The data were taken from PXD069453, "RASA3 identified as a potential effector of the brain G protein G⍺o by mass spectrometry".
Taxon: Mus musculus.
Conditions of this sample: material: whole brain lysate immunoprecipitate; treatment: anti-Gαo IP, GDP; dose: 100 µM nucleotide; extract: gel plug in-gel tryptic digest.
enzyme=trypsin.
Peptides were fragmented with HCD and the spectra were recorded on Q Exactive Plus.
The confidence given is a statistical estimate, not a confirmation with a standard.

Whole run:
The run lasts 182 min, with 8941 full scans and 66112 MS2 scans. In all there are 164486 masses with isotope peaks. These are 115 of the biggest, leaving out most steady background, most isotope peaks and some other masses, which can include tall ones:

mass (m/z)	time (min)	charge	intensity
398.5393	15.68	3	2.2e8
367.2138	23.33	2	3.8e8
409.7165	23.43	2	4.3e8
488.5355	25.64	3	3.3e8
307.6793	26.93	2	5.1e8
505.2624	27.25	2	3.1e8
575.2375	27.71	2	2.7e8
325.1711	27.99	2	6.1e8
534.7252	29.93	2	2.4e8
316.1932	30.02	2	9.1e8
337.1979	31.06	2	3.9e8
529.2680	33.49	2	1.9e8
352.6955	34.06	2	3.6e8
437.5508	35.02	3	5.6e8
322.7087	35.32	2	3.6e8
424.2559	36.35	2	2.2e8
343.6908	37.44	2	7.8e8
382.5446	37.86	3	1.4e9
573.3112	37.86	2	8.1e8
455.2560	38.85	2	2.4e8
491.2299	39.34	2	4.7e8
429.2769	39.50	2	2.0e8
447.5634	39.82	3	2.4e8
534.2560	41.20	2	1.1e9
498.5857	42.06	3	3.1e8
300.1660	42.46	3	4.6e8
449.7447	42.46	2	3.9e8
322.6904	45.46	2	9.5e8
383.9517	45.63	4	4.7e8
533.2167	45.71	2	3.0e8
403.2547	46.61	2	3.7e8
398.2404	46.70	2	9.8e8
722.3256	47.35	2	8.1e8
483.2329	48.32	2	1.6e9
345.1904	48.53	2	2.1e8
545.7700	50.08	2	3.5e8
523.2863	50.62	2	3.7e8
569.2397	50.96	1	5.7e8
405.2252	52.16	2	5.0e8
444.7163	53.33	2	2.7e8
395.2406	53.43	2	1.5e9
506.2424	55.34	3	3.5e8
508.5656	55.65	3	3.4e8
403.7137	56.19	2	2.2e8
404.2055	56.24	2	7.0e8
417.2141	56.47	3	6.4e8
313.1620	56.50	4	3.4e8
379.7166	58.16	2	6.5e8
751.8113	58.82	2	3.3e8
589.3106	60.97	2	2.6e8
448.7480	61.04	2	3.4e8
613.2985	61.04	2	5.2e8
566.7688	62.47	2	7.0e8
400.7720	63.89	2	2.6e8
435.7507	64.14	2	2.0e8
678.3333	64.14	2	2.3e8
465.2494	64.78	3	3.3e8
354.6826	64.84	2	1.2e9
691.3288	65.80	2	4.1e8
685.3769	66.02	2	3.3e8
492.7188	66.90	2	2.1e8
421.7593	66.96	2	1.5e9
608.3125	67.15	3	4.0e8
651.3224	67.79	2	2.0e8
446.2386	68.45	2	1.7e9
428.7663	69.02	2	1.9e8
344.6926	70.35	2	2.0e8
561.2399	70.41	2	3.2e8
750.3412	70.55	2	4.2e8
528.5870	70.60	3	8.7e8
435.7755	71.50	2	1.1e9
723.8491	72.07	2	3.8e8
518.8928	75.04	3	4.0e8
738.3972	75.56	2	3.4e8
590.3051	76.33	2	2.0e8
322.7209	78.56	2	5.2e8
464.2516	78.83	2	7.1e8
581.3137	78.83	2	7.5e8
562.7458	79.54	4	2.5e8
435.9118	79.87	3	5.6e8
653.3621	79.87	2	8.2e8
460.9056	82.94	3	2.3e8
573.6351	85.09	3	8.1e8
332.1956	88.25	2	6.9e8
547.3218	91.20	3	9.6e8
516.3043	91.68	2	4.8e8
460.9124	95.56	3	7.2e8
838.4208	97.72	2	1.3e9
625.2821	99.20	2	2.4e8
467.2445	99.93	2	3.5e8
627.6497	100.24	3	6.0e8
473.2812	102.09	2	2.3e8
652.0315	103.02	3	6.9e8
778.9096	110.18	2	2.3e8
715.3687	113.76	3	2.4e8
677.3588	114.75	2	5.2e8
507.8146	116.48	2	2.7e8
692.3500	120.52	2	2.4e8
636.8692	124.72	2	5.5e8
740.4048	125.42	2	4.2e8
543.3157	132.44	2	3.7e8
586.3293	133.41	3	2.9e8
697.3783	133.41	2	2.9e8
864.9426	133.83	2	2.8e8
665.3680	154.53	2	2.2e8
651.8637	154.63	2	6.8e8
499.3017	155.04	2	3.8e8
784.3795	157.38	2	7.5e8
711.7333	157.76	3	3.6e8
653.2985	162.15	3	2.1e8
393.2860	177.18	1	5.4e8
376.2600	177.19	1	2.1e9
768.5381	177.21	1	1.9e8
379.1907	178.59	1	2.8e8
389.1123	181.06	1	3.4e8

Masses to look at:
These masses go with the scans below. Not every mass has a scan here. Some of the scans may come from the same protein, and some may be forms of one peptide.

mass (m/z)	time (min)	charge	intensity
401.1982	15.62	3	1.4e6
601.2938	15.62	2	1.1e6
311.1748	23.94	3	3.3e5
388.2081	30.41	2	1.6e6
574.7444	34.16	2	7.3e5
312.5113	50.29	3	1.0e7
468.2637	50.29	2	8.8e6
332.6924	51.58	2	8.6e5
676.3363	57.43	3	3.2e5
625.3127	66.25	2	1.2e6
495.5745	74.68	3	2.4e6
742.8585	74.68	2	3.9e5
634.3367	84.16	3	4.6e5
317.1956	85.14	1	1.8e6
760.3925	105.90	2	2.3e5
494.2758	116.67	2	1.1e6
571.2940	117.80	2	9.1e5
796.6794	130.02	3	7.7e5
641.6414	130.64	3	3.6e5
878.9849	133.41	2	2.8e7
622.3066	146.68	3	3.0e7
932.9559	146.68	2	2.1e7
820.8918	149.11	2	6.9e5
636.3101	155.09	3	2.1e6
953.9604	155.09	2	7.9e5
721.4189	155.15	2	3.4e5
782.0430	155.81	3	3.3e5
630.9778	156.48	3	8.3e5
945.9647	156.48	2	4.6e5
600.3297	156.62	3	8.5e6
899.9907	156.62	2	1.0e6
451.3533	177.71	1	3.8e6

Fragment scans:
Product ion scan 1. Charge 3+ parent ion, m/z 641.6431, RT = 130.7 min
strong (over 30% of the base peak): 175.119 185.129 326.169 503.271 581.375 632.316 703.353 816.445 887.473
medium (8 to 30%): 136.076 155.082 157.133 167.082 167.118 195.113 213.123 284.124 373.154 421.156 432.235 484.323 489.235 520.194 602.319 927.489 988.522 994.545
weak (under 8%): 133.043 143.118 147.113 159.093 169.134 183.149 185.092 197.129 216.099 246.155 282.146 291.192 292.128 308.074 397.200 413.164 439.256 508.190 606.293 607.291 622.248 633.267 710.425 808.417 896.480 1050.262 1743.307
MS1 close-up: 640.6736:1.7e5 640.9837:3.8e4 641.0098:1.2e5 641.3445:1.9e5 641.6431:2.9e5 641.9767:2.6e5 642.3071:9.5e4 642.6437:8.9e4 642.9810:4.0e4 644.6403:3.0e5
Annotation: 175.12 y1; 246.16 y2; 432.24 y3; 503.27 y4; 632.32 y5; 703.35 y6; 816.45 y7; 887.47 y8; 988.52 y9; 213.12 b2; 373.15 b3; 520.19 b4; 633.27 b5; 195.11 b2-H2O; 185.13 a2; 216.10 int NT; 308.07 int C(+57.02)M(+15.99); 421.16 int C(+57.02)M(+15.99)L; 508.19 int C(+57.02)M(+15.99)LS; 133.04 Imm-C(cam); 159.09 Imm-W
Potential peptides:
1) (+42.01)-AVC(+57.02)M(+15.99)LSNTTAIAEAWAR (confidence 80%)

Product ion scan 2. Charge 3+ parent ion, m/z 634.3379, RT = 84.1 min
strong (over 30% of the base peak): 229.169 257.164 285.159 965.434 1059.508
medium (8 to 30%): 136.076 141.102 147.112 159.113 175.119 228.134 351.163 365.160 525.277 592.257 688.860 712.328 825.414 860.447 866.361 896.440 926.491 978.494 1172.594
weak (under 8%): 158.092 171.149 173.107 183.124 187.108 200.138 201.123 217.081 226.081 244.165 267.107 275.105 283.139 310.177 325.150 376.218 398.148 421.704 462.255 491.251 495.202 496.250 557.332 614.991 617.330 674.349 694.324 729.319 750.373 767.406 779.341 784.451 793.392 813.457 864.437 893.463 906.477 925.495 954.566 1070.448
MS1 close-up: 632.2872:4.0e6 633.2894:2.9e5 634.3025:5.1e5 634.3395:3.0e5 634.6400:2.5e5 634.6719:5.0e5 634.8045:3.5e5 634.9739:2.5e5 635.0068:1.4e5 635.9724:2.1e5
Annotation: 175.12 y1; 617.33 y5; 978.49 y8; 688.86 y11^2; 183.12 b1; 525.28 b4; 767.41 b6; 462.26 b7^2; 750.37 b12^2; 158.09 y1-NH3; 864.44 y7-NH3; 906.48 b7-NH3; 136.08 Imm-Y
Potential peptides:
1) (+26.02)-RNLDIERPTYTNLNR (confidence 80%)

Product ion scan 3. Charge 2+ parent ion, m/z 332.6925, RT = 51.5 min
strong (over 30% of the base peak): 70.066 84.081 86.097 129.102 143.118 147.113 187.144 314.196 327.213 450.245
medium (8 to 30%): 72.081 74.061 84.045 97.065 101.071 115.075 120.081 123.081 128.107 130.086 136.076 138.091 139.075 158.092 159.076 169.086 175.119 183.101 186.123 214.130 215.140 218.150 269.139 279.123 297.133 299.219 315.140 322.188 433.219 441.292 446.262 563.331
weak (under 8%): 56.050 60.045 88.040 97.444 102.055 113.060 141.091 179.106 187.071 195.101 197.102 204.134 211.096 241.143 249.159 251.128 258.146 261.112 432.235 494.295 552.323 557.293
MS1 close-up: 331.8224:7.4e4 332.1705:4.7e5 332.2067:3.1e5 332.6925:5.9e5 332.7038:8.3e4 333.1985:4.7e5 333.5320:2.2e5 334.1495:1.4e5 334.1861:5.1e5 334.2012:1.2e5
Annotation: no ion series assigned
Potential peptides: no peptide assigned

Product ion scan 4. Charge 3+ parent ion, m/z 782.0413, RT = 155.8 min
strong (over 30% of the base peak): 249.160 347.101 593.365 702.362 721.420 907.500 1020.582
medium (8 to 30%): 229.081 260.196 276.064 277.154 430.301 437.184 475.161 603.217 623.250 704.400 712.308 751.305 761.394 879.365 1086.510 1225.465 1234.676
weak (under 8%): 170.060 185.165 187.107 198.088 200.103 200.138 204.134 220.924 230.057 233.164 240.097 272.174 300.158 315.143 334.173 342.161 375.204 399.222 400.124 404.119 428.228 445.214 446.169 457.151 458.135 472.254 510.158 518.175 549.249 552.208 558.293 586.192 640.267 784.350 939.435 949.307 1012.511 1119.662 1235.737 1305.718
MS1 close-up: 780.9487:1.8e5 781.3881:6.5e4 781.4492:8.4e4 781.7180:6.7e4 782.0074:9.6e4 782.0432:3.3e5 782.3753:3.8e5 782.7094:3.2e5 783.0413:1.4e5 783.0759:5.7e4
Annotation: 260.20 y2; 430.30 y4; 593.37 y5; 721.42 y6; 907.50 y7; 1020.58 y8; 1119.66 y9; 1234.68 y10; 1305.72 y11; 277.15 b2; 437.18 b3; 552.21 b4; 623.25 b5; 751.31 b6; 879.37 b7; 1225.47 b10; 704.40 y6-NH3; 249.16 a2; 200.10 int AQ; 276.06 int C(+57.02)D; 315.14 int WQ; 334.17 int YGL; 347.10 int C(+57.02)DA; 399.22 int ADVI; 428.23 int IWQ; 446.17 int C(+57.02)ADV; 475.16 int C(+57.02)DAQ
Potential peptides:
1) YLC(+57.02)DAQQC(+57.02)ADVIWQYGLLK (confidence 99%)

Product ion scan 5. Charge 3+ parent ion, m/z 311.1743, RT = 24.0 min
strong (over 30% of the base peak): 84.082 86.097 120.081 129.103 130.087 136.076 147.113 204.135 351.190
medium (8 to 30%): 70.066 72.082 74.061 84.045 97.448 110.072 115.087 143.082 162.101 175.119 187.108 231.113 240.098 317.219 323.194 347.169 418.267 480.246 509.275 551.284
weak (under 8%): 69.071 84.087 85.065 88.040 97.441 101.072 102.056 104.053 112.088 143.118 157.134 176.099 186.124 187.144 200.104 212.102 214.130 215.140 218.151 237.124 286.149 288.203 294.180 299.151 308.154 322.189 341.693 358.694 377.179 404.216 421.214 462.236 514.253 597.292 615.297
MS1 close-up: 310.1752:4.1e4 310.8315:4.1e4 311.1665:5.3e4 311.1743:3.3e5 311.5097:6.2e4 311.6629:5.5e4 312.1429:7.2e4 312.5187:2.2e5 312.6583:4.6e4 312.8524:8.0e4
Annotation: 147.11 y1; 74.06 y1^2; 204.14 y2; 317.22 y3; 418.27 y4; 214.13 b2; 351.19 b3; 176.10 b3^2; 514.25 b4; 615.30 b5; 308.15 b5^2; 129.10 y1-H2O; 130.09 y1-NH3; 186.12 y2-H2O; 187.11 y2-NH3; 597.29 b5-H2O; 299.15 b5-H2O^2; 323.19 a3; 187.14 int TI-CO; 215.14 int TI; 84.08 Imm-K-NH3; 86.10 Imm-L/I; 110.07 Imm-H; 112.09 Imm-R-NH3; 136.08 Imm-Y
Potential peptides:
1) RGHYTIGK (confidence 99%)

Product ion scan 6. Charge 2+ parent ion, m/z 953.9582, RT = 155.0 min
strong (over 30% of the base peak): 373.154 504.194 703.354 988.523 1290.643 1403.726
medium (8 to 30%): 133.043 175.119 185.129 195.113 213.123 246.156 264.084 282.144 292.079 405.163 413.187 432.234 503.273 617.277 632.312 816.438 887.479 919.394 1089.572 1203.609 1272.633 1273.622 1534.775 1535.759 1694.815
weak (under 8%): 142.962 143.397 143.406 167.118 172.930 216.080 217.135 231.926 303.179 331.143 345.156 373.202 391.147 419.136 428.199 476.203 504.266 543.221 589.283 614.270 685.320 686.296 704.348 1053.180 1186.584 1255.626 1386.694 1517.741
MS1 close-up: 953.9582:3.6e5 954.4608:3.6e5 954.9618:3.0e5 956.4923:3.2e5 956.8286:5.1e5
Annotation: 175.12 y1; 246.16 y2; 432.23 y3; 503.27 y4; 632.31 y5; 703.35 y6; 816.44 y7; 887.48 y8; 988.52 y9; 1089.57 y10; 1203.61 y11; 1290.64 y12; 1403.73 y13; 1534.78 y14; 1694.82 y15; 213.12 b2; 373.15 b3; 504.19 b4; 617.28 b5; 919.39 b8; 1186.58 y11-NH3; 1272.63 y12-H2O; 1273.62 y12-NH3; 1386.69 y13-NH3; 1517.74 y14-NH3; 195.11 b2-H2O; 686.30 b6-H2O; 185.13 a2; 345.16 a3; 476.20 a4; 589.28 a5; 264.08 int C(+57.02)M-CO; 292.08 int C(+57.02)M; 391.15 int VC(+57.02)M; 405.16 int C(+57.02)ML; 133.04 Imm-C(cam)
Potential peptides:
1) (+42.01)-AVC(+57.02)MLSNTTAIAEAWAR (confidence 90%)

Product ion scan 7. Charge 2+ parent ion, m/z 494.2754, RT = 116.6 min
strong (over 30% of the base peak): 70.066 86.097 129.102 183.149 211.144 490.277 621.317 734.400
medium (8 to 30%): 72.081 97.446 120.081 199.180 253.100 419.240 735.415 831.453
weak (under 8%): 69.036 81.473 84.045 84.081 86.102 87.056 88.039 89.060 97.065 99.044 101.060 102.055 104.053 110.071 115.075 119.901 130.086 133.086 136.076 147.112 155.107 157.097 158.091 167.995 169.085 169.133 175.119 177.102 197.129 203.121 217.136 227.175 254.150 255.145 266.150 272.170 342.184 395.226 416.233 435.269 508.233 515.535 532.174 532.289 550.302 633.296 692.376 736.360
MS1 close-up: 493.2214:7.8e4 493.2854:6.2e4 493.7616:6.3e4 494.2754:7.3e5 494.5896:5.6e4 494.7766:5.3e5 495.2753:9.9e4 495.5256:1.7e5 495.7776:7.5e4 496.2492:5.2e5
Annotation: 175.12 y1; 272.17 y2; 419.24 y3; 490.28 y4; 621.32 y5; 734.40 y6; 831.45 y7; 416.23 y7^2; 157.10 b2; 254.15 b3; 158.09 y1-NH3; 255.15 y2-NH3; 129.10 a2; 169.13 int VP-CO; 183.15 int PL-CO; 197.13 int VP; 211.14 int PL; 342.18 int PLM; 70.07 Imm-P; 72.08 Imm-V; 86.10 Imm-L/I; 104.05 Imm-M; 120.08 Imm-F
Potential peptides:
1) GVPLMAFPR (confidence 99%)

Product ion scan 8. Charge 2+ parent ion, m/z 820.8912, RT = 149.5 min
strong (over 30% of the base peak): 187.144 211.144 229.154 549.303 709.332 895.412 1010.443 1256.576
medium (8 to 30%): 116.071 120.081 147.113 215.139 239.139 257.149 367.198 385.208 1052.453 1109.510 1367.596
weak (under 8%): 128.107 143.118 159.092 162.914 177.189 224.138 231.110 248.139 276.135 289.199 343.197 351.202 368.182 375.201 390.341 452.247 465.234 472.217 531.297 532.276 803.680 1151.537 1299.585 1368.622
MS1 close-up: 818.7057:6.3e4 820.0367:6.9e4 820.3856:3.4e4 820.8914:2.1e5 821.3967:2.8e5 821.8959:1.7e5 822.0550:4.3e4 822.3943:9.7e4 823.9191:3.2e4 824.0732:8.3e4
Annotation: 147.11 y1; 351.20 y3; 452.25 y4; 549.30 y5; 709.33 y6; 895.41 y7; 1010.44 y8; 1109.51 y9; 1256.58 y10; 257.15 b2; 385.21 b3; 532.28 b4; 531.30 y5-H2O; 1367.60 y11-NH3; 239.14 b2-H2O; 367.20 b3-H2O; 368.18 b3-NH3; 116.07 a1; 229.15 a2; 248.14 int QF-CO; 276.14 int QF; 375.20 int QFV; 120.08 Imm-F; 159.09 Imm-W
Potential peptides:
1) (+42.01)-TIQFVDWC(+57.02)PTGFK (confidence 80%)

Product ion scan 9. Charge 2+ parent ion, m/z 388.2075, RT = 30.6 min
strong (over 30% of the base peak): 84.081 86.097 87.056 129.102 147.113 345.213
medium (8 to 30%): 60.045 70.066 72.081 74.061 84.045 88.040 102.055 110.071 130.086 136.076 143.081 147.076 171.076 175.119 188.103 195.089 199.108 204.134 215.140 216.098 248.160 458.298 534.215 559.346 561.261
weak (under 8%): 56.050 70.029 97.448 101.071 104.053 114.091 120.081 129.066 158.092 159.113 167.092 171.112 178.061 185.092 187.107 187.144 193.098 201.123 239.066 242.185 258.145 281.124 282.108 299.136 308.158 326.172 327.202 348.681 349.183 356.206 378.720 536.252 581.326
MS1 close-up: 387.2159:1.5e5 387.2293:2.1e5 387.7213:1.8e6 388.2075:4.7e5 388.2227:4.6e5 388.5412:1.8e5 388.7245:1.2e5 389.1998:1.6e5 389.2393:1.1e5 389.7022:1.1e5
Relative to scan 5, this peptide measures about 156.10 Da lighter. Recurring here: that scan's y1 and y2. Shifted by that mass: that scan's b3 to 195.09 (b2 here).
Annotation: 147.11 y1; 204.13 y2; 581.33 y5; 195.09 b2; 129.10 y1-H2O; 130.09 y1-NH3; 187.11 y2-NH3; 201.12 y4-NH3^2; 167.09 a2; 74.06 Imm-T; 84.08 Imm-K-NH3; 86.10 Imm-L/I; 110.07 Imm-H; 136.08 Imm-Y
Potential peptides:
1) GHYTIGK (confidence 80%)

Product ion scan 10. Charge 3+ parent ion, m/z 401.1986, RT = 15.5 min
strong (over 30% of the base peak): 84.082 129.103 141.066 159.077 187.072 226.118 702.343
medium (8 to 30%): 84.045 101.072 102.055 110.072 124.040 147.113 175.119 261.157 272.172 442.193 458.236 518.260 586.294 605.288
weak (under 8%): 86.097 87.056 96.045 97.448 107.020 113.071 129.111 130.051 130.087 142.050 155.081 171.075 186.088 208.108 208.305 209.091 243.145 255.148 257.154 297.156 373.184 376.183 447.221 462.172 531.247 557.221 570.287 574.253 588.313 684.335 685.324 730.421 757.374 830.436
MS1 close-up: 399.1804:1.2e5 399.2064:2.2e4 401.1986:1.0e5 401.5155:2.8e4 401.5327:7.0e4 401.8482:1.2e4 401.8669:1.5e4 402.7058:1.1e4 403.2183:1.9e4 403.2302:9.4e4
Annotation: 147.11 y1; 261.16 y2; 376.18 y3; 447.22 y4; 518.26 y5; 605.29 y6; 702.34 y7; 830.44 y8; 187.07 b2; 684.34 b7; 129.10 y1-H2O; 130.09 y1-NH3; 243.15 y2-H2O; 159.08 a2; 442.19 int PSAAD; 84.05 Imm-E-H2O; 84.08 Imm-K-NH3; 87.06 Imm-N; 102.06 Imm-E
Potential peptides:
1) GEANKPSAADNK (confidence 99%)

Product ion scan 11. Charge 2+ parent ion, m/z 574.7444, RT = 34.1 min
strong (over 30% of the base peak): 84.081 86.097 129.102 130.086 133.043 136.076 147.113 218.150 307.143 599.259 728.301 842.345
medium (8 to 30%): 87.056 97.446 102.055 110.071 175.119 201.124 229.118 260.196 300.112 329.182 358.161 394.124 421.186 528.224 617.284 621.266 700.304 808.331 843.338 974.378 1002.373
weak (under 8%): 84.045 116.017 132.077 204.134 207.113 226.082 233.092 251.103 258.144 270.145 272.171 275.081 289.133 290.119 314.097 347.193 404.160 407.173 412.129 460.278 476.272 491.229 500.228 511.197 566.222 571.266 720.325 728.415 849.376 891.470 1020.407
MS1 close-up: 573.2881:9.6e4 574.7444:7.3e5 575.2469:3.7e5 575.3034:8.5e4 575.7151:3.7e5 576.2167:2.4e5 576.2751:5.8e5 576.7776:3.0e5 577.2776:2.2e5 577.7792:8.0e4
Annotation: 147.11 y1; 307.14 y2; 421.19 y3; 621.27 y5; 849.38 y7; 300.11 b2; 528.22 b4; 599.26 b5; 728.30 b6; 842.35 b7; 1002.37 b8; 129.10 y1-H2O; 130.09 y1-NH3; 289.13 y2-H2O; 290.12 y2-NH3; 404.16 y3-NH3; 412.13 b3-NH3; 511.20 b4-NH3; 116.02 a1; 500.23 a4; 571.27 a5; 700.30 a6; 974.38 a8; 84.05 Imm-E-H2O; 84.08 Imm-K-NH3; 87.06 Imm-N; 102.06 Imm-E; 133.04 Imm-C(cam)
Potential peptides:
1) C(+39.99)REVAENC(+57.02)K (confidence 75%)

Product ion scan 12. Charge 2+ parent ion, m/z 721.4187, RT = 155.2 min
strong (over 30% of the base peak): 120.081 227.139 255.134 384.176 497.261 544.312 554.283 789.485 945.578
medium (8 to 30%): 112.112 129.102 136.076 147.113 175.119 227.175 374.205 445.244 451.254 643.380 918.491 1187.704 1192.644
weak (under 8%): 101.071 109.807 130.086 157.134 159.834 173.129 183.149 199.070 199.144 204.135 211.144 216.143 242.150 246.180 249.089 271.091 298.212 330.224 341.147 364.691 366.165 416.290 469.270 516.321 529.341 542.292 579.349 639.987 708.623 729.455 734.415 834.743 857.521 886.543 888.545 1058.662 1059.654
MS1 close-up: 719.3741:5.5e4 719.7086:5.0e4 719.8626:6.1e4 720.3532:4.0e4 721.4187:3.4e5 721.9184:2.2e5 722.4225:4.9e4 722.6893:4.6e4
Annotation: 147.11 y1; 246.18 y2; 416.29 y4; 579.35 y5; 789.49 y7; 888.55 y8; 945.58 y9; 1058.66 y10; 1187.70 y11; 255.13 b2; 384.18 b3; 497.26 b4; 554.28 b5; 129.10 y1-H2O; 130.09 y1-NH3; 366.17 b3-H2O; 112.11 a1; 227.14 a2; 183.15 int PL-CO; 199.14 int VV; 211.14 int PL; 374.21 int PLY; 445.24 int PLYA; 544.31 int PLYAV; 643.38 int PLYAVV; 136.08 Imm-Y
Potential peptides:
1) (+26.02)-LDELGVPLYAVVK (confidence 90%)

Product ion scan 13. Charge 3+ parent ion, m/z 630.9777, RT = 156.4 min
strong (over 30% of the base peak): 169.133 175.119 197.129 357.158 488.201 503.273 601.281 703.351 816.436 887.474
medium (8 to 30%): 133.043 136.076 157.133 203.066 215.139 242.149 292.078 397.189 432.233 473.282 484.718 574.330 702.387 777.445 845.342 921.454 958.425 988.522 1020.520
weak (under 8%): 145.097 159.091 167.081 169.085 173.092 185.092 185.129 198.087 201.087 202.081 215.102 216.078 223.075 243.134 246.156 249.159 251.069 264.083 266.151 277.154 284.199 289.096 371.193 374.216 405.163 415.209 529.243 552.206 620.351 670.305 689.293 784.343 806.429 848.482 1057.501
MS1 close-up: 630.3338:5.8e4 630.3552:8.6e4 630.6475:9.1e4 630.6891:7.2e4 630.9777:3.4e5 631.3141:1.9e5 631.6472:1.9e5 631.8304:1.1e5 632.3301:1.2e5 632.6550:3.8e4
Compared with scan 6, the neutral mass is about 15.99 Da lighter. Shared peaks include scan 6's y1, y2, y3, y4, y6, y7, y8 and y9. Shifted by that mass: scan 6's b2 to 197.13, b3 to 357.16, b4 to 488.20, b5 to 601.28.
Annotation: 175.12 y1; 246.16 y2; 432.23 y3; 503.27 y4; 703.35 y6; 816.44 y7; 887.47 y8; 988.52 y9; 197.13 b2; 357.16 b3; 488.20 b4; 601.28 b5; 415.21 y3-NH3; 670.31 b6-H2O; 784.34 b7-H2O; 169.13 a2; 145.10 int TA-CO; 157.13 int AI-CO; 173.09 int TA; 185.13 int AI; 201.09 int AE; 202.08 int SN; 264.08 int C(+57.02)M-CO; 292.08 int C(+57.02)M; 405.16 int C(+57.02)ML; 133.04 Imm-C(cam); 159.09 Imm-W
Potential peptides:
1) (+26.02)-AVC(+57.02)MLSNTTAIAEAWAR (confidence 90%)

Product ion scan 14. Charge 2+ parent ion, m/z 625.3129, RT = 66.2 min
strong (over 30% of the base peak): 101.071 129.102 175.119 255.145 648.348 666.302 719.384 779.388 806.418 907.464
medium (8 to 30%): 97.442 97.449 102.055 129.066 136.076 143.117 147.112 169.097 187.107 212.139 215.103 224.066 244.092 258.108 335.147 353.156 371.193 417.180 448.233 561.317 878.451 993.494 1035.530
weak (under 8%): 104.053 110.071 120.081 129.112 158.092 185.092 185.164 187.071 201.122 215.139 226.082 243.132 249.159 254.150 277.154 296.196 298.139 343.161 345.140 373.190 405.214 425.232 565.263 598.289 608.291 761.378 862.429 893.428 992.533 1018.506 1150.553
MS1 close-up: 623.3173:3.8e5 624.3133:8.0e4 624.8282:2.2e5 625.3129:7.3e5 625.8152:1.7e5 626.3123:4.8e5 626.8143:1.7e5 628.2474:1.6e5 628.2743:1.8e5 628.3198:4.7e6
Annotation: 175.12 y1; 335.15 y2; 448.23 y3; 561.32 y4; 648.35 y5; 719.38 y6; 806.42 y7; 907.46 y8; 1035.53 y9; 1150.55 y10; 215.10 b2; 343.16 b3; 158.09 y1-NH3; 1018.51 y9-NH3; 187.11 a2; 345.14 int DQT; 101.07 Imm-Q; 129.11 Imm-R
Potential peptides:
1) VDQTSASILC(+57.02)R (confidence 99%)

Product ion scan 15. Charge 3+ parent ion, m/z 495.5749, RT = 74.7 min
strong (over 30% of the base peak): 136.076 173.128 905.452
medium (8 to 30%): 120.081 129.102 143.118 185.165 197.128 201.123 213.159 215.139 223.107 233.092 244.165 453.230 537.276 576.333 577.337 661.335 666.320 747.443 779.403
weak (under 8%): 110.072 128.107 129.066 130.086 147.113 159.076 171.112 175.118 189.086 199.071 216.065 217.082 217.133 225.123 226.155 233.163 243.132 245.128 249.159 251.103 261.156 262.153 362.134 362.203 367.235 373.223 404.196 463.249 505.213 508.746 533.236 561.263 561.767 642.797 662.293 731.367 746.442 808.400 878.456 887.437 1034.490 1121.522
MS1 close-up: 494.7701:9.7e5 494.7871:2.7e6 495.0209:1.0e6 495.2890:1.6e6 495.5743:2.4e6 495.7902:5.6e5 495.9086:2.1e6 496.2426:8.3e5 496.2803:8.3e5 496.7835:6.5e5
Annotation: 147.11 y1; 244.17 y2; 404.20 y3; 533.24 y4; 661.34 y5; 808.40 y6; 905.45 y7; 453.23 y7^2; 1034.49 y8; 1121.52 y9; 561.26 y9^2; 642.80 y10^2; 201.12 b2; 129.10 y1-H2O; 130.09 y1-NH3; 226.16 y2-H2O; 887.44 y7-H2O; 508.75 y8-H2O^2; 173.13 a2; 189.09 int SE-CO; 199.07 int SE-H2O; 217.08 int SE; 217.13 int PF-CO; 223.11 int YS-CO; 233.09 int YS-H2O; 245.13 int PF; 251.10 int YS; 373.22 int PFK; 662.29 int PFKEC(+57.02); 120.08 Imm-F; 136.08 Imm-Y
Potential peptides:
1) SLYSEPFKEC(+57.02)PK (confidence 99%)

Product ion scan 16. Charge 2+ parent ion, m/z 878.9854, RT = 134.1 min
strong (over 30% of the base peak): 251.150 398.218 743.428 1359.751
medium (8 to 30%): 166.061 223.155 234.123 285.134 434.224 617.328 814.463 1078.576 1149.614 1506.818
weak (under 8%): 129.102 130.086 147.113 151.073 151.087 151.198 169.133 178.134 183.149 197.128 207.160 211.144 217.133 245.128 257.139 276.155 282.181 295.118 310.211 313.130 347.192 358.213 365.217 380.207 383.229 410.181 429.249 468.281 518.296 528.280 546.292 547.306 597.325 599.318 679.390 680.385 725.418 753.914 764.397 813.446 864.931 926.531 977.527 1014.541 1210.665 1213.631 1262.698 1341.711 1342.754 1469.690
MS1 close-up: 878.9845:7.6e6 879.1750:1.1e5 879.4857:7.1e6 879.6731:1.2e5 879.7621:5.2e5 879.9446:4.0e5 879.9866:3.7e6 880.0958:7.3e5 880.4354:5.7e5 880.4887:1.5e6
Annotation: 147.11 y1; 276.16 y2; 347.19 y3; 434.22 y4; 547.31 y5; 743.43 y7; 814.46 y8; 977.53 y9; 1078.58 y10; 1149.61 y11; 1262.70 y12; 1359.75 y13; 680.39 y13^2; 1506.82 y14; 753.91 y14^2; 251.15 b2; 398.22 b3; 679.39 b6; 1014.54 b9; 1210.67 b11; 129.10 y1-H2O; 130.09 y1-NH3; 725.42 y7-H2O; 380.21 b3-H2O; 223.16 a2; 169.13 int PV-CO; 183.15 int PL-CO; 197.13 int PV; 211.14 int PL; 217.13 int FP-CO; 245.13 int FP; 257.14 int HF-CO; 282.18 int PLA; 285.13 int HF; 310.21 int PVI; 358.21 int FPL; 383.23 int PLAT; 429.25 int FPLA; 468.28 int PVISA; 546.29 int PLATY; 597.33 int PVISAE; 617.33 int PLATYA
Potential peptides:
1) IHFPLATYAPVISAEK (confidence 99%)

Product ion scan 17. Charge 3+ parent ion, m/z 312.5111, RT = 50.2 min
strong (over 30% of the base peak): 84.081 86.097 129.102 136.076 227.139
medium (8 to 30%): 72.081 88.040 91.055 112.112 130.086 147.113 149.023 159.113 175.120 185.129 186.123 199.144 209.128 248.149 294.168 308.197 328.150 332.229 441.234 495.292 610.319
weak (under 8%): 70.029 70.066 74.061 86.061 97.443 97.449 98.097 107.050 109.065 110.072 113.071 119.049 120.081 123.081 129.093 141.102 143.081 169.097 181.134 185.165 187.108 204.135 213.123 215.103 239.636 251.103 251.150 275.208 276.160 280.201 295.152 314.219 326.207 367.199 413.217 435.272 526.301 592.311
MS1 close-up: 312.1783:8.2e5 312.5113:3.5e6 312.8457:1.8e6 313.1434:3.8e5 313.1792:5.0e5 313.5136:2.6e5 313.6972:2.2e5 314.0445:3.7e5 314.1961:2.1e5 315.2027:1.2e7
Annotation: 147.11 y1; 74.06 y1^2; 275.21 y2; 332.23 y3; 495.29 y4; 248.15 y4^2; 610.32 y5; 227.14 b2; 326.21 b3; 441.23 b4; 129.10 y1-H2O; 130.09 y1-NH3; 314.22 y3-H2O; 239.64 y4-NH3^2; 592.31 y5-H2O; 209.13 b2-H2O; 308.20 b3-H2O; 112.11 a1; 199.14 a2; 159.11 int SV-CO; 169.10 int SV-H2O; 186.12 int GK; 187.11 int SV; 215.10 int VD; 72.08 Imm-V; 84.08 Imm-K-NH3; 86.10 Imm-L/I; 88.04 Imm-D; 136.08 Imm-Y
Potential peptides:
1) (+26.02)-LSVDYGKK (confidence 90%)

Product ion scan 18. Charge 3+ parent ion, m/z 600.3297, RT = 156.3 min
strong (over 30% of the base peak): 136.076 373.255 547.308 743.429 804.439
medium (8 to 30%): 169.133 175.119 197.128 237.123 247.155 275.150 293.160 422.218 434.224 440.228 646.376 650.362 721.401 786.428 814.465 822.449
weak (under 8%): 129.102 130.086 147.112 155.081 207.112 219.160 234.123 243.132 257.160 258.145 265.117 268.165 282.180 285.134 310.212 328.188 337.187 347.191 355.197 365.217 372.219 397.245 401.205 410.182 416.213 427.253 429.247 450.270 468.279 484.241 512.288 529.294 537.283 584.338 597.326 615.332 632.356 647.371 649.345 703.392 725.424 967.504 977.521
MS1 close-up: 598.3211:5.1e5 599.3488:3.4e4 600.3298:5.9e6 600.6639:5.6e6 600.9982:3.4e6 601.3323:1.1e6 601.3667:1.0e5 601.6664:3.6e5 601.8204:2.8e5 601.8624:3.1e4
Relative to scan 16, this peptide measures about 42.01 Da heavier. Shared peaks include that scan's y1, y3, y4, y5, y7, y8 and y9. Moved by the same mass: scan 16's b2 to 293.16, b3 to 440.23, b6 to 721.40.
Annotation: 147.11 y1; 347.19 y3; 434.22 y4; 547.31 y5; 646.38 y6; 743.43 y7; 372.22 y7^2; 814.47 y8; 977.52 y9; 293.16 b2; 440.23 b3; 537.28 b4; 650.36 b5; 721.40 b6; 822.45 b7; 129.10 y1-H2O; 130.09 y1-NH3; 258.15 y2-H2O; 416.21 y4-H2O; 529.29 y5-H2O; 725.42 y7-H2O; 275.15 b2-H2O; 422.22 b3-H2O; 632.36 b5-H2O; 703.39 b6-H2O; 804.44 b7-H2O; 967.50 b8-H2O; 169.13 int PV-CO; 197.13 int PV; 237.12 int TY-CO; 265.12 int TY; 268.17 int APV; 282.18 int PLA; 285.13 int HF; 310.21 int PVI; 397.25 int PVIS; 401.21 int ISAE; 429.25 int FPLA; 468.28 int PVISA; 597.33 int PVISAE; 136.08 Imm-Y
Potential peptides:
1) (+42.01)-IHFPLATYAPVISAEK (confidence 85%)

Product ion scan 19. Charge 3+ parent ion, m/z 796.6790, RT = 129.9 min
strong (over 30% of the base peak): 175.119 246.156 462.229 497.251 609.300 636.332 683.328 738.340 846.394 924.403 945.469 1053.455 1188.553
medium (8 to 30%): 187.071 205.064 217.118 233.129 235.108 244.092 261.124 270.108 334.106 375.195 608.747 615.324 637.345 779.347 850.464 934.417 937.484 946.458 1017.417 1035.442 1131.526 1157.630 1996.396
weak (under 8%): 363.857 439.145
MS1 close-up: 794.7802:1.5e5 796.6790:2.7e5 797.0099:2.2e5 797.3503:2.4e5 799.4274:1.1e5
Annotation: 175.12 y1; 246.16 y2; 375.20 y3; 462.23 y4; 609.30 y5; 738.34 y6; 924.40 y8; 1053.46 y9; 261.12 b2; 497.25 b4; 683.33 b5; 846.39 b6; 945.47 b7; 1131.53 b9; 1188.55 b10; 1035.44 y9-H2O; 233.13 a2; 187.07 int GE; 205.06 int GM(+15.99); 235.11 int FS; 244.09 int GEG; 334.11 int EGM(+15.99)
Potential peptides:
1) (+42.01)-AFVHWYVGEGM(+15.99)EEGEFSEAR (confidence 90%)

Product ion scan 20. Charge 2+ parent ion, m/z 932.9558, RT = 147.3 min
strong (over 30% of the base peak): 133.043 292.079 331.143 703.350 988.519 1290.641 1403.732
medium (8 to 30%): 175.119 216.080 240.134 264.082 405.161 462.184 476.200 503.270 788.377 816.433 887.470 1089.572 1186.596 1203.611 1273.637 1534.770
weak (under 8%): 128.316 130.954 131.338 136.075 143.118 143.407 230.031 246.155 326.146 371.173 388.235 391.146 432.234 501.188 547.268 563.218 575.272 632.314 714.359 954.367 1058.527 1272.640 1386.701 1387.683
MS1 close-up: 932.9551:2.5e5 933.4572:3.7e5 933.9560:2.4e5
Compared with scan 13, the neutral mass is about 26.01 Da lighter. The peaks in common include scan 13's y1, y2, y3, y4, y6, y7, y8 and y9. Moved by the same mass: that scan's b3 to 331.14, b4 to 462.18, b5 to 575.27.
Annotation: 175.12 y1; 246.16 y2; 432.23 y3; 503.27 y4; 632.31 y5; 703.35 y6; 816.43 y7; 887.47 y8; 988.52 y9; 1089.57 y10; 1203.61 y11; 1290.64 y12; 1403.73 y13; 1534.77 y14; 331.14 b3; 462.18 b4; 575.27 b5; 1186.60 y11-NH3; 1272.64 y12-H2O; 1386.70 y13-NH3; 143.12 a2; 264.08 int C(+57.02)M-CO; 292.08 int C(+57.02)M; 391.15 int VC(+57.02)M; 405.16 int C(+57.02)ML; 133.04 Imm-C(cam)
Potential peptides:
1) AVC(+57.02)MLSNTTAIAEAWAR (confidence 99%)

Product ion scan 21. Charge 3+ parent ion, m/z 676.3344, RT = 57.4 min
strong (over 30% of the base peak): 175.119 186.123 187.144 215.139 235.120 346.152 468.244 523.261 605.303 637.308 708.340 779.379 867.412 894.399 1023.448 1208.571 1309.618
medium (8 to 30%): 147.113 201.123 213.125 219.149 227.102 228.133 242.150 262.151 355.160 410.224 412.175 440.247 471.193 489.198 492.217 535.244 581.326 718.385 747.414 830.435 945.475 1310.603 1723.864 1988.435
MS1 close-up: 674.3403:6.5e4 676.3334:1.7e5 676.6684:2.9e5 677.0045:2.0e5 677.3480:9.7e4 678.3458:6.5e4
Annotation: 175.12 y1; 523.26 y4; 637.31 y5; 708.34 y6; 779.38 y7; 894.40 y8; 1023.45 y9; 1208.57 y11; 1309.62 y12; 945.48 y17^2; 235.12 b2; 492.22 b4; 605.30 b5; 718.39 b6; 410.22 b7^2; 346.15 b3-H2O; 186.12 int GK; 187.14 int IT-CO; 215.14 int IT; 227.10 int PE; 242.15 int QL; 355.16 int PEQ; 468.24 int PEQL; 581.33 int PEQLI
Potential peptides:
1) HPEQLITGKEDAANNYAR (confidence 99%)

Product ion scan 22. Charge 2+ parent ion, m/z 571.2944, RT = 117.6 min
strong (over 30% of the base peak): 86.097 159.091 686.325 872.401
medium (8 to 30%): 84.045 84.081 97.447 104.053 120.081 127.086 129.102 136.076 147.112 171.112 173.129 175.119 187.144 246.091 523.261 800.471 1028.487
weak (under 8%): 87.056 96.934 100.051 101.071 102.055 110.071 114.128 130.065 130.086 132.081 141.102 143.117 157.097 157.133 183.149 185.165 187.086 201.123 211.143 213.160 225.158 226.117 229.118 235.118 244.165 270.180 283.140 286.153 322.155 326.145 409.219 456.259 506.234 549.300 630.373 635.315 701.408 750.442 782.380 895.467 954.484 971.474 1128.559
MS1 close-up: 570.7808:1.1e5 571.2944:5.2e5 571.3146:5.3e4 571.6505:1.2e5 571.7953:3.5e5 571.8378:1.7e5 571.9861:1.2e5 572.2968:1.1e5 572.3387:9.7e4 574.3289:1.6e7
Annotation: 175.12 y1; 409.22 y3; 523.26 y4; 686.33 y5; 872.40 y6; 971.47 y7; 1028.49 y8; 171.11 b2; 270.18 b3; 456.26 b4; 506.23 y4-NH3; 143.12 a2; 129.10 int GV-CO; 157.10 int GV; 286.15 int VW; 86.10 Imm-L/I; 87.06 Imm-N; 120.08 Imm-F; 136.08 Imm-Y; 159.09 Imm-W
Potential peptides:
1) LGVWYNSFR (confidence 99%)

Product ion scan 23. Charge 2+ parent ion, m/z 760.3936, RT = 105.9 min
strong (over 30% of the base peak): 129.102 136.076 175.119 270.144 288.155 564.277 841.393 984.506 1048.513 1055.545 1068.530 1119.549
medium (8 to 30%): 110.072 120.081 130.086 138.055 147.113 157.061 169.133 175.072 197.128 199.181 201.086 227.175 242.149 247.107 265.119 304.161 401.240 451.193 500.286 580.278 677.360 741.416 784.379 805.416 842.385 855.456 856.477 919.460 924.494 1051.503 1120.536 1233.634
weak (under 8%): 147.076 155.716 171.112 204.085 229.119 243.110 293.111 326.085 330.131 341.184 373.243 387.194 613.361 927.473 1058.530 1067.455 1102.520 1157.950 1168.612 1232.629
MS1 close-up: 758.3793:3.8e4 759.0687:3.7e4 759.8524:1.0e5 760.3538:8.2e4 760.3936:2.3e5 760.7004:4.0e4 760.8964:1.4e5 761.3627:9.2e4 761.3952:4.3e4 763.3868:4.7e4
Annotation: 175.12 y1; 304.16 y2; 451.19 y3; 564.28 y4; 677.36 y5; 805.42 y6; 919.46 y7; 1048.51 y8; 1119.55 y9; 1232.63 y10; 175.07 b2; 288.16 b3; 401.24 b4; 500.29 y4-CH4SO; 984.51 y8-CH4SO; 1055.55 y9-CH4SO; 1102.52 y9-NH3; 157.06 b2-H2O; 270.14 b3-H2O; 147.08 a2; 373.24 a4; 1233.63 y10+i
Potential peptides:
1) SSLLAENQILM(+15.99)ER (confidence 99%)

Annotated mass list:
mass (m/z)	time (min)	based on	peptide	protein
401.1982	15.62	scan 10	GEANKPSAADNK	Map6
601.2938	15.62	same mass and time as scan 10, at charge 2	GEANKPSAADNK	Map6
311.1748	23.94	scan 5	RGHYTIGK	Tuba1a (or a close relative)
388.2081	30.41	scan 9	GHYTIGK (uncertain)	Tuba1a (or a close relative), if the peptide is right
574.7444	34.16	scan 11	C(+39.99)REVAENC(+57.02)K (uncertain)	Idh3a, if the peptide is right
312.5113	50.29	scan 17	(+26.02)-LSVDYGKK	Tuba1a (or a close relative)
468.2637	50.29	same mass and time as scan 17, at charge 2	(+26.02)-LSVDYGKK	Tuba1a (or a close relative)
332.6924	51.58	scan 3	unknown	-
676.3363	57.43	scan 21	HPEQLITGKEDAANNYAR	Tuba1a (or a close relative)
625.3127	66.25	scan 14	VDQTSASILC(+57.02)R	Elp5
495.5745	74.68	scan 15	SLYSEPFKEC(+57.02)PK	Map6
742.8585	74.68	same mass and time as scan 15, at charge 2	SLYSEPFKEC(+57.02)PK	Map6
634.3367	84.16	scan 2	(+26.02)-RNLDIERPTYTNLNR (uncertain)	Tuba1a (or a close relative), if the peptide is right
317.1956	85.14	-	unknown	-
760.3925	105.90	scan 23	SSLLAENQILM(+15.99)ER	Hook3
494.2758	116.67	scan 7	GVPLMAFPR	Plppr1
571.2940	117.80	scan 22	LGVWYNSFR	Prxl2a
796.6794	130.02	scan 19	(+42.01)-AFVHWYVGEGM(+15.99)EEGEFSEAR	Tuba1a (or a close relative)
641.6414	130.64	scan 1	(+42.01)-AVC(+57.02)M(+15.99)LSNTTAIAEAWAR (uncertain)	Tuba1a (or a close relative), if the peptide is right
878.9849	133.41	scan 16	IHFPLATYAPVISAEK	Tuba1a (or a close relative)
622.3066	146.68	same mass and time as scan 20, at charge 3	AVC(+57.02)MLSNTTAIAEAWAR	Tuba1a (or a close relative)
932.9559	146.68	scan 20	AVC(+57.02)MLSNTTAIAEAWAR	Tuba1a (or a close relative)
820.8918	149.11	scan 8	(+42.01)-TIQFVDWC(+57.02)PTGFK (uncertain)	Tuba1a (or a close relative), if the peptide is right
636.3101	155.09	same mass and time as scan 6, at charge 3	(+42.01)-AVC(+57.02)MLSNTTAIAEAWAR	Tuba1a (or a close relative)
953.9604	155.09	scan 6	(+42.01)-AVC(+57.02)MLSNTTAIAEAWAR	Tuba1a (or a close relative)
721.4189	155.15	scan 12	(+26.02)-LDELGVPLYAVVK	Prxl2a
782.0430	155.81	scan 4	YLC(+57.02)DAQQC(+57.02)ADVIWQYGLLK	Lancl1
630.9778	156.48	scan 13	(+26.02)-AVC(+57.02)MLSNTTAIAEAWAR	Tuba1a (or a close relative)
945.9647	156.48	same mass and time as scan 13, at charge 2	(+26.02)-AVC(+57.02)MLSNTTAIAEAWAR	Tuba1a (or a close relative)
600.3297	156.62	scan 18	(+42.01)-IHFPLATYAPVISAEK	Tuba1a (or a close relative)
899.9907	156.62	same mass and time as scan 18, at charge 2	(+42.01)-IHFPLATYAPVISAEK	Tuba1a (or a close relative)
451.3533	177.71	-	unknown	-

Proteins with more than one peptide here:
- Scans 5, 6, 13, 16, 17, 18, 19, 20 and 21: 6 peptides of Tubulin alpha-1A chain (Tuba1a, P68369). These scans cover residues 88-112, 157-164, 265-280, 374-390 and 403-422 of its 451 residues. Each could also come from a close relative. Scans 1, 2, 8 and 9 may belong here too.
- Scans 10 and 15: 2 peptides of Microtubule-associated protein 6 (Map6, Q7TSJ2). These scans cover residues 471-482 and 491-502 of its 906 residues.
- Scans 12 and 22: 2 peptides of Peroxiredoxin-like 2A (Prxl2a, Q9CYH2). These scans cover residues 91-103 and 145-153 of its 218 residues.